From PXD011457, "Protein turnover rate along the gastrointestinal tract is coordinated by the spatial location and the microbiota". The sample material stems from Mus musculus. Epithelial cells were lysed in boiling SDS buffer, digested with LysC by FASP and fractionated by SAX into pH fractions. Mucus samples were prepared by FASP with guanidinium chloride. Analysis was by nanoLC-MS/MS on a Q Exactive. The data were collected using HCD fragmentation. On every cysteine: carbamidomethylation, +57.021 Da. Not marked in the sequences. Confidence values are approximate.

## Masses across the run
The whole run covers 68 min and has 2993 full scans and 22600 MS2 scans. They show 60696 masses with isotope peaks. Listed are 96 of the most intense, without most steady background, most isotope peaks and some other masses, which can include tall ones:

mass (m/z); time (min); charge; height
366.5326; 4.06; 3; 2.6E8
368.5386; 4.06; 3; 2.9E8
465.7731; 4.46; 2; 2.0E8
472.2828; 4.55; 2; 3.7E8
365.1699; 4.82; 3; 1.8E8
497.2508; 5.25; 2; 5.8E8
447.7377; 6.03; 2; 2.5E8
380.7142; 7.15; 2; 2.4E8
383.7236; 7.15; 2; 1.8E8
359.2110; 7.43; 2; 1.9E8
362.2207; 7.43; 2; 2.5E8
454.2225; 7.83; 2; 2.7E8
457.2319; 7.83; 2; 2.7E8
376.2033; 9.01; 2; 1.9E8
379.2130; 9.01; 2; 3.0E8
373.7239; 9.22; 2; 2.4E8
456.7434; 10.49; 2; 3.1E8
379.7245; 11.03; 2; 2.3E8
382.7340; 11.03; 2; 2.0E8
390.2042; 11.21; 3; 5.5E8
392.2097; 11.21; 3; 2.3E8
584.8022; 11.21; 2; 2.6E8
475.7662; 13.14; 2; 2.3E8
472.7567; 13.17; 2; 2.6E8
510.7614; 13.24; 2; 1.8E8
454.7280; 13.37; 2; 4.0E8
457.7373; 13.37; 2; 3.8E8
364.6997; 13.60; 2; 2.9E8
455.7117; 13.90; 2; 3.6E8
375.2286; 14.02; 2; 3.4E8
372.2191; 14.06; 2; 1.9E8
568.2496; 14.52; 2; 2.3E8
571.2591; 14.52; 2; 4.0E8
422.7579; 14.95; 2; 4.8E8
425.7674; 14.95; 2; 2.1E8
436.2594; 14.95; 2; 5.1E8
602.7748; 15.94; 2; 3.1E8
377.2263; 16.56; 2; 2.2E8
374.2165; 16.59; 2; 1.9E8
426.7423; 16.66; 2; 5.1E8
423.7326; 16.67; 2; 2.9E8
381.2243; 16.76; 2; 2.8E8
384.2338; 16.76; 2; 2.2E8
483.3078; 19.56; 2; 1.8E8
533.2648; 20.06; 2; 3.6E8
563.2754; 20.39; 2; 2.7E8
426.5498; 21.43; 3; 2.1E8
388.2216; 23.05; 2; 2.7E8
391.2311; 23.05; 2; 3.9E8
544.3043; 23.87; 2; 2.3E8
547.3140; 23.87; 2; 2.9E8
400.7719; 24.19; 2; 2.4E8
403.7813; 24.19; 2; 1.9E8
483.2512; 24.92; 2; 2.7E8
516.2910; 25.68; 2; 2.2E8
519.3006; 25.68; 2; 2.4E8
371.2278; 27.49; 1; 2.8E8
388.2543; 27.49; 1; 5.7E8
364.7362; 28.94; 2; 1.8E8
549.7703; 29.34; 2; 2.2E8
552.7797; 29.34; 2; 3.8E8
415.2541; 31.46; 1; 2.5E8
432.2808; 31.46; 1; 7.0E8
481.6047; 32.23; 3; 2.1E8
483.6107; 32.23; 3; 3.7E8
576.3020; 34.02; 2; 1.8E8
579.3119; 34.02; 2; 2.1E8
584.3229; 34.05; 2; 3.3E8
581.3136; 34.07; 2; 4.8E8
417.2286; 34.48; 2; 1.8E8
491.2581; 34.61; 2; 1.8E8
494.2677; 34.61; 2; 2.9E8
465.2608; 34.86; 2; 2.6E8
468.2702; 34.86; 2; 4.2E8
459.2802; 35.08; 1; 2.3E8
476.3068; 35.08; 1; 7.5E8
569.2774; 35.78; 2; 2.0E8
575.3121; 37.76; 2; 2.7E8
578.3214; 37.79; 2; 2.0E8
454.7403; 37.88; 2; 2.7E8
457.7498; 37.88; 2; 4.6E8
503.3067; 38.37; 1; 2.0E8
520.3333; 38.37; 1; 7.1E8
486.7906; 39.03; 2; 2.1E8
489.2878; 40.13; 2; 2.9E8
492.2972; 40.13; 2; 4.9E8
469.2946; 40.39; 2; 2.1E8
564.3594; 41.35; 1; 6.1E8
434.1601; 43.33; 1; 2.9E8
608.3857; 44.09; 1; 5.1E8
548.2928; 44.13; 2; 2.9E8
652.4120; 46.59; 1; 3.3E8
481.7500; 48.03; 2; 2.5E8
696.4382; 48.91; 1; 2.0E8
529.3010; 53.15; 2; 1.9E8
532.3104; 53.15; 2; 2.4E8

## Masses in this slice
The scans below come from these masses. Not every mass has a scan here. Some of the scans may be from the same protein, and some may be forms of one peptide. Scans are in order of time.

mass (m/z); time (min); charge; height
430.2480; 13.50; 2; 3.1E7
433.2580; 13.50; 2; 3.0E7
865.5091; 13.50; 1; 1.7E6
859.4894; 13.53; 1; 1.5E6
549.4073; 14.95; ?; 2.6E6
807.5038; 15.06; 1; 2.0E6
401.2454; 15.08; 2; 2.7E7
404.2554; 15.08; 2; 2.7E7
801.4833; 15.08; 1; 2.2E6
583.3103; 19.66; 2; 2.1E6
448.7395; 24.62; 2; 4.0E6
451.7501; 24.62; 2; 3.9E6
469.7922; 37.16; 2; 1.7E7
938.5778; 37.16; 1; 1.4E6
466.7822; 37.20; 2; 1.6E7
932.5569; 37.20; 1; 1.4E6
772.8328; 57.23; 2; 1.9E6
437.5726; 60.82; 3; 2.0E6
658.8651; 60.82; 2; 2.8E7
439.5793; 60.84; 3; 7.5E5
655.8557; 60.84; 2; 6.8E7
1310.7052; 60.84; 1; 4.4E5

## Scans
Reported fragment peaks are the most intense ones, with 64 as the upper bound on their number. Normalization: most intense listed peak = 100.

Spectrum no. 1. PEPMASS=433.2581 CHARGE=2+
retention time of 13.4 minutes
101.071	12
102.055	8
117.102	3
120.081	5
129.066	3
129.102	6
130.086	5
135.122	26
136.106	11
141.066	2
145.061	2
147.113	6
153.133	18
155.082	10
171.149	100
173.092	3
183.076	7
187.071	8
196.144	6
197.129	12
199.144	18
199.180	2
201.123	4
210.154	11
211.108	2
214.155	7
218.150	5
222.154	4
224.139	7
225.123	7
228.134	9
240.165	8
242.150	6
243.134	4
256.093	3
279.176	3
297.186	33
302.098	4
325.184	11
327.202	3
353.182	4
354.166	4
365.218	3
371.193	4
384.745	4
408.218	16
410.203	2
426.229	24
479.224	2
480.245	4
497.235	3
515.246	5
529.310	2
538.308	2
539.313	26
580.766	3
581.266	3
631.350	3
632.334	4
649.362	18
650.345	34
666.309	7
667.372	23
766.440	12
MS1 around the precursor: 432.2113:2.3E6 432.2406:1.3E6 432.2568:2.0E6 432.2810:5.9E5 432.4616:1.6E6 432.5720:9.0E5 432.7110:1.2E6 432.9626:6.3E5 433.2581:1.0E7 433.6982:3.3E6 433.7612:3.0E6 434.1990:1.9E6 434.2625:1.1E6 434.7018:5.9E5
Match: VVQLEGSK(+6)
Reliability: almost certain
From: 6-phosphogluconate dehydrogenase, decarboxylating (Pgd, Q9DCD0)
Assignments: imm. Q at 101.071, imm. E at 102.055, y1-H2O at 135.122, y1-NH3 at 136.106, GS internal at 145.061, y1 at 153.133, a2 at 171.149, EG internal at 187.071, b2 at 199.144, QL-CO internal at 214.155, y2-H2O at 222.154, LE-H2O internal at 225.123, VQ internal at 228.134, y2 at 240.165, QL internal at 242.150, LE internal at 243.134, y3-H2O at 279.176, y3 at 297.186, y6-H2O^2 at 325.184, b3 at 327.202, QLE-H2O internal at 353.182, QLE internal at 371.193, y4-H2O at 408.218, y4 at 426.229, y5 at 539.313, y6-H2O at 649.362, y6-NH3 at 650.345, y6 at 667.372, y7 at 766.440

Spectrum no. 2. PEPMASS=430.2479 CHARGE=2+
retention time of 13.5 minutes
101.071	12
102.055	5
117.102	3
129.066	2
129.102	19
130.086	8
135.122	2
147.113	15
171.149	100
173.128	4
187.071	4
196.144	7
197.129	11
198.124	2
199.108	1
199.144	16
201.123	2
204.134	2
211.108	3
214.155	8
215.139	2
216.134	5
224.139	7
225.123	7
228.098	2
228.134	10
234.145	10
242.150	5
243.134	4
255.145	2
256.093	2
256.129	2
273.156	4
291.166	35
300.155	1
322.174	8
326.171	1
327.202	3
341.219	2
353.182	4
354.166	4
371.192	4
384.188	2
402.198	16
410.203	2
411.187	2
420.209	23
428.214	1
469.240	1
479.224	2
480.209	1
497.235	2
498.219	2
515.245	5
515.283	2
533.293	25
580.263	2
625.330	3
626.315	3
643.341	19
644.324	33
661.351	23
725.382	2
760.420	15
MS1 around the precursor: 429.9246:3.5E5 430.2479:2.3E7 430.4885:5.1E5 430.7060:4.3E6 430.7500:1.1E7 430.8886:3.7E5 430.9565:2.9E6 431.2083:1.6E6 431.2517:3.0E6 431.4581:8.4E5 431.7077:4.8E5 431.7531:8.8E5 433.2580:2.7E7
Compared with scan 1, this peptide measures about 6.02 Da lighter. Recurring here: scan 1's b2 and b3. Moved by the same mass: that scan's y1 to 147.113, y2 to 234.145, y3 to 291.166, y4 to 420.209, y5 to 533.293.
Match: VVQLEGSK
Reliability: almost certain
From: 6-phosphogluconate dehydrogenase, decarboxylating (Pgd, Q9DCD0)
Assignments: imm. Q at 101.071, imm. E at 102.055, y1-H2O at 129.102, y1-NH3 at 130.086, y1 at 147.113, a2 at 171.149, EG internal at 187.071, b2 at 199.144, QL-CO internal at 214.155, LE-CO internal at 215.139, y2-H2O at 216.134, LE-H2O internal at 225.123, VQ internal at 228.134, y2 at 234.145, QL internal at 242.150, LE internal at 243.134, y3-H2O at 273.156, y3 at 291.166, LEG internal at 300.155, y6-H2O^2 at 322.174, b3 at 327.202, VQL internal at 341.219, QLE-H2O internal at 353.182, QLE internal at 371.192, y4-H2O at 402.198, y4 at 420.209, QLEG internal at 428.214, y5-H2O at 515.283, y5 at 533.293, y6-H2O at 643.341, y6-NH3 at 644.324, y6 at 661.351, y7 at 760.420

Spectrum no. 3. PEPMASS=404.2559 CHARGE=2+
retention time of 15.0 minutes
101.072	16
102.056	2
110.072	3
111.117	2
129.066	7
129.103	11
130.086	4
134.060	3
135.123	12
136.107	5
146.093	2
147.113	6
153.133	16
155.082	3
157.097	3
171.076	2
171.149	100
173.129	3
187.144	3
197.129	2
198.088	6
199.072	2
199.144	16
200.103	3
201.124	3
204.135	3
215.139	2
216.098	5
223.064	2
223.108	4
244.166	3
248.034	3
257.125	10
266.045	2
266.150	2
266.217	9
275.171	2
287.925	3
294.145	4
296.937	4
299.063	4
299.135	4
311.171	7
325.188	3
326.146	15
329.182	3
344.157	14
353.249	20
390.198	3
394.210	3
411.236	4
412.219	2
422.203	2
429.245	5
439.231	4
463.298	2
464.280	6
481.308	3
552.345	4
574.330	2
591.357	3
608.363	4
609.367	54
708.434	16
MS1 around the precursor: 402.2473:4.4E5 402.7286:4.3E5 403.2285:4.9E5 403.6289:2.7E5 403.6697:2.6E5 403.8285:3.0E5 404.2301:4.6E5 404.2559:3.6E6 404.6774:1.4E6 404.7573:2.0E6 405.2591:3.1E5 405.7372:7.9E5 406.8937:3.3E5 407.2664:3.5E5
Match: VVGAQSLK(+6)
Reliability: almost certain
From: 6-phosphogluconate dehydrogenase, decarboxylating (Pgd, Q9DCD0)
Assignments: imm. Q at 101.072, GA internal at 129.066, VG-CO internal at 129.103, y1-H2O at 135.123, y1-NH3 at 136.107, y1 at 153.133, VG internal at 157.097, a2 at 171.149, SL-CO internal at 173.129, QS-H2O internal at 198.088, b2 at 199.144, AQ internal at 200.103, SL internal at 201.124, QS internal at 216.098, GAQ internal at 257.125, y2 at 266.217, QSL-H2O internal at 311.171, QSL internal at 329.182, GAQS internal at 344.157, y3 at 353.249, y4-H2O at 463.298, y4-NH3 at 464.280, y4 at 481.308, y5 at 552.345, y6-H2O at 591.357, y6 at 609.367, y7 at 708.434

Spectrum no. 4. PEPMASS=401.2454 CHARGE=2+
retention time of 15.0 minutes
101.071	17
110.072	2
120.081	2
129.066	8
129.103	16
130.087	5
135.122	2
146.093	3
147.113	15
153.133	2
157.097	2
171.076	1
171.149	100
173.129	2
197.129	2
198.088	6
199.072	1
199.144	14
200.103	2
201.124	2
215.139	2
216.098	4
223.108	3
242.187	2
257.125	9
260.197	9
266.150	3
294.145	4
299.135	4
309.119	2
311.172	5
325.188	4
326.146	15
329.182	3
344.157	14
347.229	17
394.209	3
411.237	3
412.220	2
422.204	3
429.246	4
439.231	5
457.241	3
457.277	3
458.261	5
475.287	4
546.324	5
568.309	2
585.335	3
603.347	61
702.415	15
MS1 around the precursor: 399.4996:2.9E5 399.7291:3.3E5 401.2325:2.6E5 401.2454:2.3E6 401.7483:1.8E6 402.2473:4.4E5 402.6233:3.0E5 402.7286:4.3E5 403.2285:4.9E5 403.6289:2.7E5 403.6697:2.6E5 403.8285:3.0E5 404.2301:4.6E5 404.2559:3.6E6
Relative to scan 3, the neutral mass is about 6.02 Da lighter. Recurring here: that scan's b2. Shifted by that mass: that scan's y1 to 147.113, y2 to 260.197, y3 to 347.229, y4 to 475.287, y5 to 546.324.
Match: VVGAQSLK
Reliability: almost certain
From: 6-phosphogluconate dehydrogenase, decarboxylating (Pgd, Q9DCD0)
Assignments: imm. Q at 101.071, GA internal at 129.066, y1-H2O at 129.103, y1-NH3 at 130.087, y1 at 147.113, VG internal at 157.097, a2 at 171.149, SL-CO internal at 173.129, QS-H2O internal at 198.088, b2 at 199.144, AQ internal at 200.103, SL internal at 201.124, QS internal at 216.098, y2-H2O at 242.187, GAQ internal at 257.125, y2 at 260.197, QSL-H2O internal at 311.172, QSL internal at 329.182, GAQS internal at 344.157, y3 at 347.229, y4-H2O at 457.277, y4-NH3 at 458.261, y4 at 475.287, y5 at 546.324, y6-H2O at 585.335, y6 at 603.347, y7 at 702.415

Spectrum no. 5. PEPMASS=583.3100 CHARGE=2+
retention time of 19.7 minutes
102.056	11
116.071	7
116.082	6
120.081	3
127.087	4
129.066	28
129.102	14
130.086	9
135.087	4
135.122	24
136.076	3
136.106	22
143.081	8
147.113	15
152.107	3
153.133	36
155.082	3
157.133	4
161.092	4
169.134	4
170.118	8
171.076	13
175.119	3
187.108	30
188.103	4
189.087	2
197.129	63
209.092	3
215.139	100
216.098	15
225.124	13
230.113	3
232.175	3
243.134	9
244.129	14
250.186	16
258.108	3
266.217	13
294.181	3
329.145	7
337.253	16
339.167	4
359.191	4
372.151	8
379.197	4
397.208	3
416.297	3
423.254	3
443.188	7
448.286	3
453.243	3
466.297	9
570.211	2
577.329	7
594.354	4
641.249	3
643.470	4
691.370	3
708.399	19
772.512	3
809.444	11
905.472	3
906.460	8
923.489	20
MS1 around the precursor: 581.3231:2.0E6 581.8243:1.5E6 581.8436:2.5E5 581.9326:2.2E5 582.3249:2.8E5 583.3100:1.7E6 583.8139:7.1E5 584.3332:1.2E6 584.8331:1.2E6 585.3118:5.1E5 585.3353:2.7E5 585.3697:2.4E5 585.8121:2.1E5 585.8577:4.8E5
Match: EINTNQEALK(+6)
Reliability: almost certain
From: V-type proton ATPase 116 kDa subunit a 1 (Atp6v0a1, Q9Z1G4)
Assignments: a1 at 102.056, y1-H2O at 135.122, y1-NH3 at 136.106, y1 at 153.133, NT-CO internal at 188.103, a2 at 215.139, NT internal at 216.098, b2-H2O at 225.124, QE-CO internal at 230.113, b2 at 243.134, QE internal at 258.108, y2 at 266.217, QEA internal at 329.145, y3 at 337.253, b3-H2O at 339.167, NQE internal at 372.151, NQEA internal at 443.188, y4-H2O at 448.286, y8-H2O^2 at 453.243, y4 at 466.297, y5-NH3 at 577.329, y5 at 594.354, y6-NH3 at 691.370, y6 at 708.399, y7 at 809.444, y8-H2O at 905.472, y8-NH3 at 906.460, y8 at 923.489

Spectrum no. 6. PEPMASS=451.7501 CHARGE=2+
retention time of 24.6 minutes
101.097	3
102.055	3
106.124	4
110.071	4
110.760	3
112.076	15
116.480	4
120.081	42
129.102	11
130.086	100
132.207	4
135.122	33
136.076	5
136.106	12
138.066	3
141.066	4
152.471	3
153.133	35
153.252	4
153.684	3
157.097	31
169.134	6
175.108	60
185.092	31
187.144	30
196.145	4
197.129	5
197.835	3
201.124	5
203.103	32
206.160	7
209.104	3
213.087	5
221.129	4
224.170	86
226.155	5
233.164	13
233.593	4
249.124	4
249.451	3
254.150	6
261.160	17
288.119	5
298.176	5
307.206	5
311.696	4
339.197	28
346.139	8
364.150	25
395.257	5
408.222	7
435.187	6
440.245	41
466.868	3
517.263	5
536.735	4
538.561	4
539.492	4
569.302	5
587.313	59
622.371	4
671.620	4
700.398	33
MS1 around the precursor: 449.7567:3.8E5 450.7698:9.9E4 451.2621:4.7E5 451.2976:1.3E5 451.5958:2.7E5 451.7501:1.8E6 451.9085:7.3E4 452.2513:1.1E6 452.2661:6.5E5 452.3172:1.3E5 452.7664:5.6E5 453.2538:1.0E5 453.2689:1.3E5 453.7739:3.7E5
Match: TTIFTDAK(+6)
Reliability: almost certain
From: Elongin-B (Elob, P62869)
Assignments: imm. F at 120.081, y1-H2O at 135.122, y1-NH3 at 136.106, y1 at 153.133, a2 at 175.108, b2-H2O at 185.092, b2 at 203.103, y2-H2O at 206.160, FT-CO internal at 221.129, y2 at 224.170, IF-CO internal at 233.164, FT internal at 249.124, IF internal at 261.160, TDA internal at 288.119, b3-H2O at 298.176, y3 at 339.197, FTD-H2O internal at 346.139, FTD internal at 364.150, FTDA internal at 435.187, y4 at 440.245, y5-H2O at 569.302, y5 at 587.313, y6 at 700.398

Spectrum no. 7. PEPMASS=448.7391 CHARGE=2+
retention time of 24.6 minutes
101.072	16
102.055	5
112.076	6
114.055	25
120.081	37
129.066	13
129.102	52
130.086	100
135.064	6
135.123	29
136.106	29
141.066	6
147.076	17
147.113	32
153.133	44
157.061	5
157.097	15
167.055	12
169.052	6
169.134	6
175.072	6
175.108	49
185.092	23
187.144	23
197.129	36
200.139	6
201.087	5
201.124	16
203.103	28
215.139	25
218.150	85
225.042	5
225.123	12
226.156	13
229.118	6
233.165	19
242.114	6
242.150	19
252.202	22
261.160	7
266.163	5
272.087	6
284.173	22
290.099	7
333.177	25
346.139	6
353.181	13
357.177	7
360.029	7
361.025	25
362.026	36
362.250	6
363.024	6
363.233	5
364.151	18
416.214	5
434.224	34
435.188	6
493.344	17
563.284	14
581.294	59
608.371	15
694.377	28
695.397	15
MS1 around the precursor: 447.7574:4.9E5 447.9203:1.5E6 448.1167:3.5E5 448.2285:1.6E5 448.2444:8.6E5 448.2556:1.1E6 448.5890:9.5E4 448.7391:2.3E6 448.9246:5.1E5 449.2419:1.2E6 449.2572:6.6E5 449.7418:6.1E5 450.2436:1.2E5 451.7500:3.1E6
Compared with scan 6, the neutral mass is about 6.02 Da lighter. Recurring here: that scan's b2. Shifted by that mass: scan 6's y1 to 147.113, y2 to 218.150, y3 to 333.177, y4 to 434.224, y5 to 581.294.
Match: TTIFTDAK
Reliability: almost certain
From: Elongin-B (Elob, P62869)
Assignments: imm. F at 120.081, y1-H2O at 129.102, y1-NH3 at 130.086, y1 at 147.113, a2 at 175.108, b2-H2O at 185.092, TI-CO internal at 187.144, TI-H2O internal at 197.129, y2-H2O at 200.139, y2-NH3 at 201.124, b2 at 203.103, TI internal at 215.139, y2 at 218.150, IF-CO internal at 233.165, IF internal at 261.160, y3 at 333.177, FTD-H2O internal at 346.139, FTD internal at 364.151, y4-H2O at 416.214, y4 at 434.224, FTDA internal at 435.188, y5-H2O at 563.284, y5 at 581.294, y6 at 694.377

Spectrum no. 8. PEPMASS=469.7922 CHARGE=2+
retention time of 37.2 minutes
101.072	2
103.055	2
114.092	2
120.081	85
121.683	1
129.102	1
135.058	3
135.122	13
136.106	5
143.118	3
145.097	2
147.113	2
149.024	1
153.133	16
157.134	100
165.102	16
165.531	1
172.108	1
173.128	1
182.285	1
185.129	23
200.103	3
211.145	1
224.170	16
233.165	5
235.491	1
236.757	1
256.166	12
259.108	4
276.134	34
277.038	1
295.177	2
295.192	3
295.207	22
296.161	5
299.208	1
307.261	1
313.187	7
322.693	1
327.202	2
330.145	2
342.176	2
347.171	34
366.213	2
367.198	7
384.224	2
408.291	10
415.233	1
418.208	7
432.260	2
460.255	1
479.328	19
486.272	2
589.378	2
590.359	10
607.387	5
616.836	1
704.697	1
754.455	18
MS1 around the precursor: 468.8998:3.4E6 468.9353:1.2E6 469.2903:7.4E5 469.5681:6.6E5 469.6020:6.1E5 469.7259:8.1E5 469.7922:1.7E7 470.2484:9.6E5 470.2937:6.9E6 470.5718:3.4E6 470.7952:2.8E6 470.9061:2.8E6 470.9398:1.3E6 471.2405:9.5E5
Match: AIFQAIAAK(+6)
Reliability: almost certain
From: 6-phosphogluconate dehydrogenase, decarboxylating (Pgd, Q9DCD0)
Assignments: imm. Q at 101.072, imm. F at 120.081, y1-H2O at 135.122, y1-NH3 at 136.106, y1 at 153.133, a2 at 157.134, QA-CO internal at 172.108, b2 at 185.129, QA internal at 200.103, y2 at 224.170, AIA internal at 256.166, FQ internal at 276.134, y3 at 295.207, QAI internal at 313.187, AIAA internal at 327.202, FQA internal at 347.171, QAIA internal at 384.224, y4 at 408.291, a4 at 432.260, b4 at 460.255, y5 at 479.328, y6-NH3 at 590.359, y6 at 607.387, y7 at 754.455

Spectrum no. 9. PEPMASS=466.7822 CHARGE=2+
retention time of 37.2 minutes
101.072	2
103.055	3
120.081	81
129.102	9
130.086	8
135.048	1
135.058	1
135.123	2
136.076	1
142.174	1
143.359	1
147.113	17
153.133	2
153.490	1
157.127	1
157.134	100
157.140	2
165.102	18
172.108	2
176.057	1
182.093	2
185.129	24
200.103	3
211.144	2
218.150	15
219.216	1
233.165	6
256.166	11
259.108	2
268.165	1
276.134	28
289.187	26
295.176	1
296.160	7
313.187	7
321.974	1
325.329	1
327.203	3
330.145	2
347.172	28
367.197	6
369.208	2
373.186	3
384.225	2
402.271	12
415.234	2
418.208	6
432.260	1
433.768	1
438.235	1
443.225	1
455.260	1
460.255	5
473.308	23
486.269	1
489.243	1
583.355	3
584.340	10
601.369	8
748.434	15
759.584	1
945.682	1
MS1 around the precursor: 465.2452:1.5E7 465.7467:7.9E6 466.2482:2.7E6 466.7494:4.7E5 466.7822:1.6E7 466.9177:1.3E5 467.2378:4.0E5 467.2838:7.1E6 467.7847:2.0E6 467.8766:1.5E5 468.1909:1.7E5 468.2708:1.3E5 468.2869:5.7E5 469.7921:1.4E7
Against scan 8, this peptide measures about 6.02 Da lighter. Recurring here: that scan's b2 and b4. Moved by the same mass: scan 8's y1 to 147.113, y2 to 218.150, y3 to 289.187, y4 to 402.271, y5 to 473.308.
Match: AIFQAIAAK
Reliability: almost certain
From: 6-phosphogluconate dehydrogenase, decarboxylating (Pgd, Q9DCD0)
Assignments: imm. Q at 101.072, imm. F at 120.081, y1-H2O at 129.102, y1-NH3 at 130.086, y1 at 147.113, a2 at 157.134, QA-CO internal at 172.108, b2 at 185.129, QA internal at 200.103, y2 at 218.150, AIA internal at 256.166, FQ internal at 276.134, y3 at 289.187, QAI internal at 313.187, AIAA internal at 327.203, FQA internal at 347.172, QAIA internal at 384.225, y4 at 402.271, a4 at 432.260, b4-NH3 at 443.225, b4 at 460.255, y5 at 473.308, y6-NH3 at 584.340, y6 at 601.369, y7 at 748.434

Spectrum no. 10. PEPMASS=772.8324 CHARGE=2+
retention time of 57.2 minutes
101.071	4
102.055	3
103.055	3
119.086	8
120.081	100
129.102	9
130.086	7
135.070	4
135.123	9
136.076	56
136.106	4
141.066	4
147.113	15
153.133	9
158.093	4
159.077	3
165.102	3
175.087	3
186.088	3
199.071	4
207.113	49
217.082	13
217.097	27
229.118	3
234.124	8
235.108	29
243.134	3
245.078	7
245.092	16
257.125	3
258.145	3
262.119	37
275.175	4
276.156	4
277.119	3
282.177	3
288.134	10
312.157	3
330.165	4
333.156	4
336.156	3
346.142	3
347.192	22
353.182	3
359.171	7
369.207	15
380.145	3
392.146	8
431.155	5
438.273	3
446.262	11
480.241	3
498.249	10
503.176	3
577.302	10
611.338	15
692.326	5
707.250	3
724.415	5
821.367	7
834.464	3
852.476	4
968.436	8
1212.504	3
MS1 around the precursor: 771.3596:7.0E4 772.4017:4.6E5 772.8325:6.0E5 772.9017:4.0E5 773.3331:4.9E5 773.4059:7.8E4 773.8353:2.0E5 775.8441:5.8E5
Match: FNADEFEDMVAEK
Reliability: almost certain
From: Large ribosomal subunit protein uL16 (Rpl10, Q6ZWV3)
Assignments: imm. E at 102.055, imm. F at 120.081, y1-H2O at 129.102, y1-NH3 at 130.086, y1 at 147.113, NA-CO internal at 158.093, NA internal at 186.088, DE-CO internal at 217.082, a2 at 234.124, DE internal at 245.078, b2-NH3 at 245.092, y2-H2O at 258.145, b2 at 262.119, y2 at 276.156, EF internal at 277.119, y3-NH3 at 330.165, b3 at 333.156, DMV internal at 346.142, y3 at 347.192, DEF internal at 392.146, b4-NH3 at 431.155, y4 at 446.262, y5 at 577.302, y6 at 692.326, y7 at 821.367, y8 at 968.436, y10 at 1212.504

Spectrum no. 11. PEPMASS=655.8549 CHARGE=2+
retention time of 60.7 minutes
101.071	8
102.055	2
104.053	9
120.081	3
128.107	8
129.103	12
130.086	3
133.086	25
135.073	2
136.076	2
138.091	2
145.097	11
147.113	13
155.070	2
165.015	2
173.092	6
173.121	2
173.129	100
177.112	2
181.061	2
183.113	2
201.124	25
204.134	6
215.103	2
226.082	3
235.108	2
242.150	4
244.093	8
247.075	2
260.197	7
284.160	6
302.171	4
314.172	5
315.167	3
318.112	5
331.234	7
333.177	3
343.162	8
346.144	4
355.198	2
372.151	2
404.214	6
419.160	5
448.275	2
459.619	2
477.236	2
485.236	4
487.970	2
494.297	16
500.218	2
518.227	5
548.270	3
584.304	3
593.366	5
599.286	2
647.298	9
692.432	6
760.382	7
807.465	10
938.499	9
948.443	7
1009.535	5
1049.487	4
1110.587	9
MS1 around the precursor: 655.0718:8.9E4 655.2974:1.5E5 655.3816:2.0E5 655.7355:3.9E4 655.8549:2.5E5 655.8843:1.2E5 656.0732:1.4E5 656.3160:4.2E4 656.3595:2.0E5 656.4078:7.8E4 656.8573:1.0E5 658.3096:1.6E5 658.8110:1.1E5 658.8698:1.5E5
Match: TVTAMDVVYALK
Reliability: almost certain
From: Histone H4 (H4c1, P62806)
Assignments: imm. M at 104.053, y1-H2O at 129.103, y1-NH3 at 130.086, imm. Y at 136.076, TA-CO internal at 145.097, y1 at 147.113, TA internal at 173.092, a2 at 173.129, b2-H2O at 183.113, b2 at 201.124, DV internal at 215.103, YA internal at 235.108, MD internal at 247.075, y2 at 260.197, b3-H2O at 284.160, b3 at 302.171, DVV internal at 314.172, AMD internal at 318.112, y3 at 331.234, MDV internal at 346.144, b4-H2O at 355.198, TAMD internal at 419.160, DVVY internal at 477.236, y4 at 494.297, y5 at 593.366, y6 at 692.432, y7 at 807.465, y8 at 938.499, y9 at 1009.535, y10 at 1110.587

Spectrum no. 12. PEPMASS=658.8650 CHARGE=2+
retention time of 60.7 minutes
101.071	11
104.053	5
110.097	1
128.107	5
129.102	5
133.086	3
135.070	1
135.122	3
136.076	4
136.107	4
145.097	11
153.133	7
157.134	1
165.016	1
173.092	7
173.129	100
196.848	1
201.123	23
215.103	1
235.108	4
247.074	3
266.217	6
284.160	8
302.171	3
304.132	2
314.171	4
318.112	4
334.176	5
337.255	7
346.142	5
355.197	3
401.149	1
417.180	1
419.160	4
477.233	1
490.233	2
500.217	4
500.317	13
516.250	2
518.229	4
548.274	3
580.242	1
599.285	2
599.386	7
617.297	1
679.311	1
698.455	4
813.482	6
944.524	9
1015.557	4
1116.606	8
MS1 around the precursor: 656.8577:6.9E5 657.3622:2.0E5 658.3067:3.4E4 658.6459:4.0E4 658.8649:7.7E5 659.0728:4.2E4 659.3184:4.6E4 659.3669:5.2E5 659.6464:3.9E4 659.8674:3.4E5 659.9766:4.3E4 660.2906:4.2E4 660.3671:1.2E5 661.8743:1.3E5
Against scan 11, this peptide measures about 6.02 Da heavier. Recurring here: scan 11's b2 and b3. Moved by the same mass: scan 11's y1 to 153.133, y2 to 266.217, y3 to 337.255, y4 to 500.317, y5 to 599.386.
Match: TVTAMDVVYALK(+6)
Reliability: almost certain
From: Histone H4 (H4c1, P62806)
Assignments: imm. M at 104.053, y1-H2O at 135.122, imm. Y at 136.076, y1-NH3 at 136.107, TA-CO internal at 145.097, y1 at 153.133, TA internal at 173.092, a2 at 173.129, b2 at 201.123, DV internal at 215.103, YA internal at 235.108, MD internal at 247.074, y2 at 266.217, b3-H2O at 284.160, b3 at 302.171, TAM internal at 304.132, DVV internal at 314.171, AMD internal at 318.112, VYA internal at 334.176, y3 at 337.255, MDV internal at 346.142, b4-H2O at 355.197, AMDV internal at 417.180, TAMD internal at 419.160, DVVY internal at 477.233, y4 at 500.317, y5 at 599.386, y6 at 698.455, y7 at 813.482, y8 at 944.524, y9 at 1015.557, y10 at 1116.606

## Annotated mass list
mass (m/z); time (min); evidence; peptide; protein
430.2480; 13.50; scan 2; VVQLEGSK; Pgd
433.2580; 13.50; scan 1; VVQLEGSK(+6); Pgd
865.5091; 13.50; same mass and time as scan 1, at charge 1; VVQLEGSK(+6); Pgd
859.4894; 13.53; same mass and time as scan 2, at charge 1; VVQLEGSK; Pgd
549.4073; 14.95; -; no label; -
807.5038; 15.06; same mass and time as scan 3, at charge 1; VVGAQSLK(+6); Pgd
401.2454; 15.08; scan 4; VVGAQSLK; Pgd
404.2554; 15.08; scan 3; VVGAQSLK(+6); Pgd
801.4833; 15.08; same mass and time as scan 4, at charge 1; VVGAQSLK; Pgd
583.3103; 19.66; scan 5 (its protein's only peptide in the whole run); EINTNQEALK(+6); Atp6v0a1 (rests on one peptide)
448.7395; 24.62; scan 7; TTIFTDAK; Elob
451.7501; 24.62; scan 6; TTIFTDAK(+6); Elob
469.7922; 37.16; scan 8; AIFQAIAAK(+6); Pgd
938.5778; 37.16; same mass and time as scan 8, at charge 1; AIFQAIAAK(+6); Pgd
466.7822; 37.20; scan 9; AIFQAIAAK; Pgd
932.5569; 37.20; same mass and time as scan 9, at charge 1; AIFQAIAAK; Pgd
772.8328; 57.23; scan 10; FNADEFEDMVAEK; Rpl10
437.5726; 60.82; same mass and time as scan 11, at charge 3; TVTAMDVVYALK; H4c1
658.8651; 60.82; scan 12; TVTAMDVVYALK(+6); H4c1
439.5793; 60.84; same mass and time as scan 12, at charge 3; TVTAMDVVYALK(+6); H4c1
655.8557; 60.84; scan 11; TVTAMDVVYALK; H4c1
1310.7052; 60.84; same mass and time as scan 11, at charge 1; TVTAMDVVYALK; H4c1

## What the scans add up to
- Scans 1, 2, 3, 4, 8 and 9: 3 peptides of 6-phosphogluconate dehydrogenase, decarboxylating (Pgd, Q9DCD0). These scans cover residues 52-59, 155-163 and 309-316 of its 483 residues.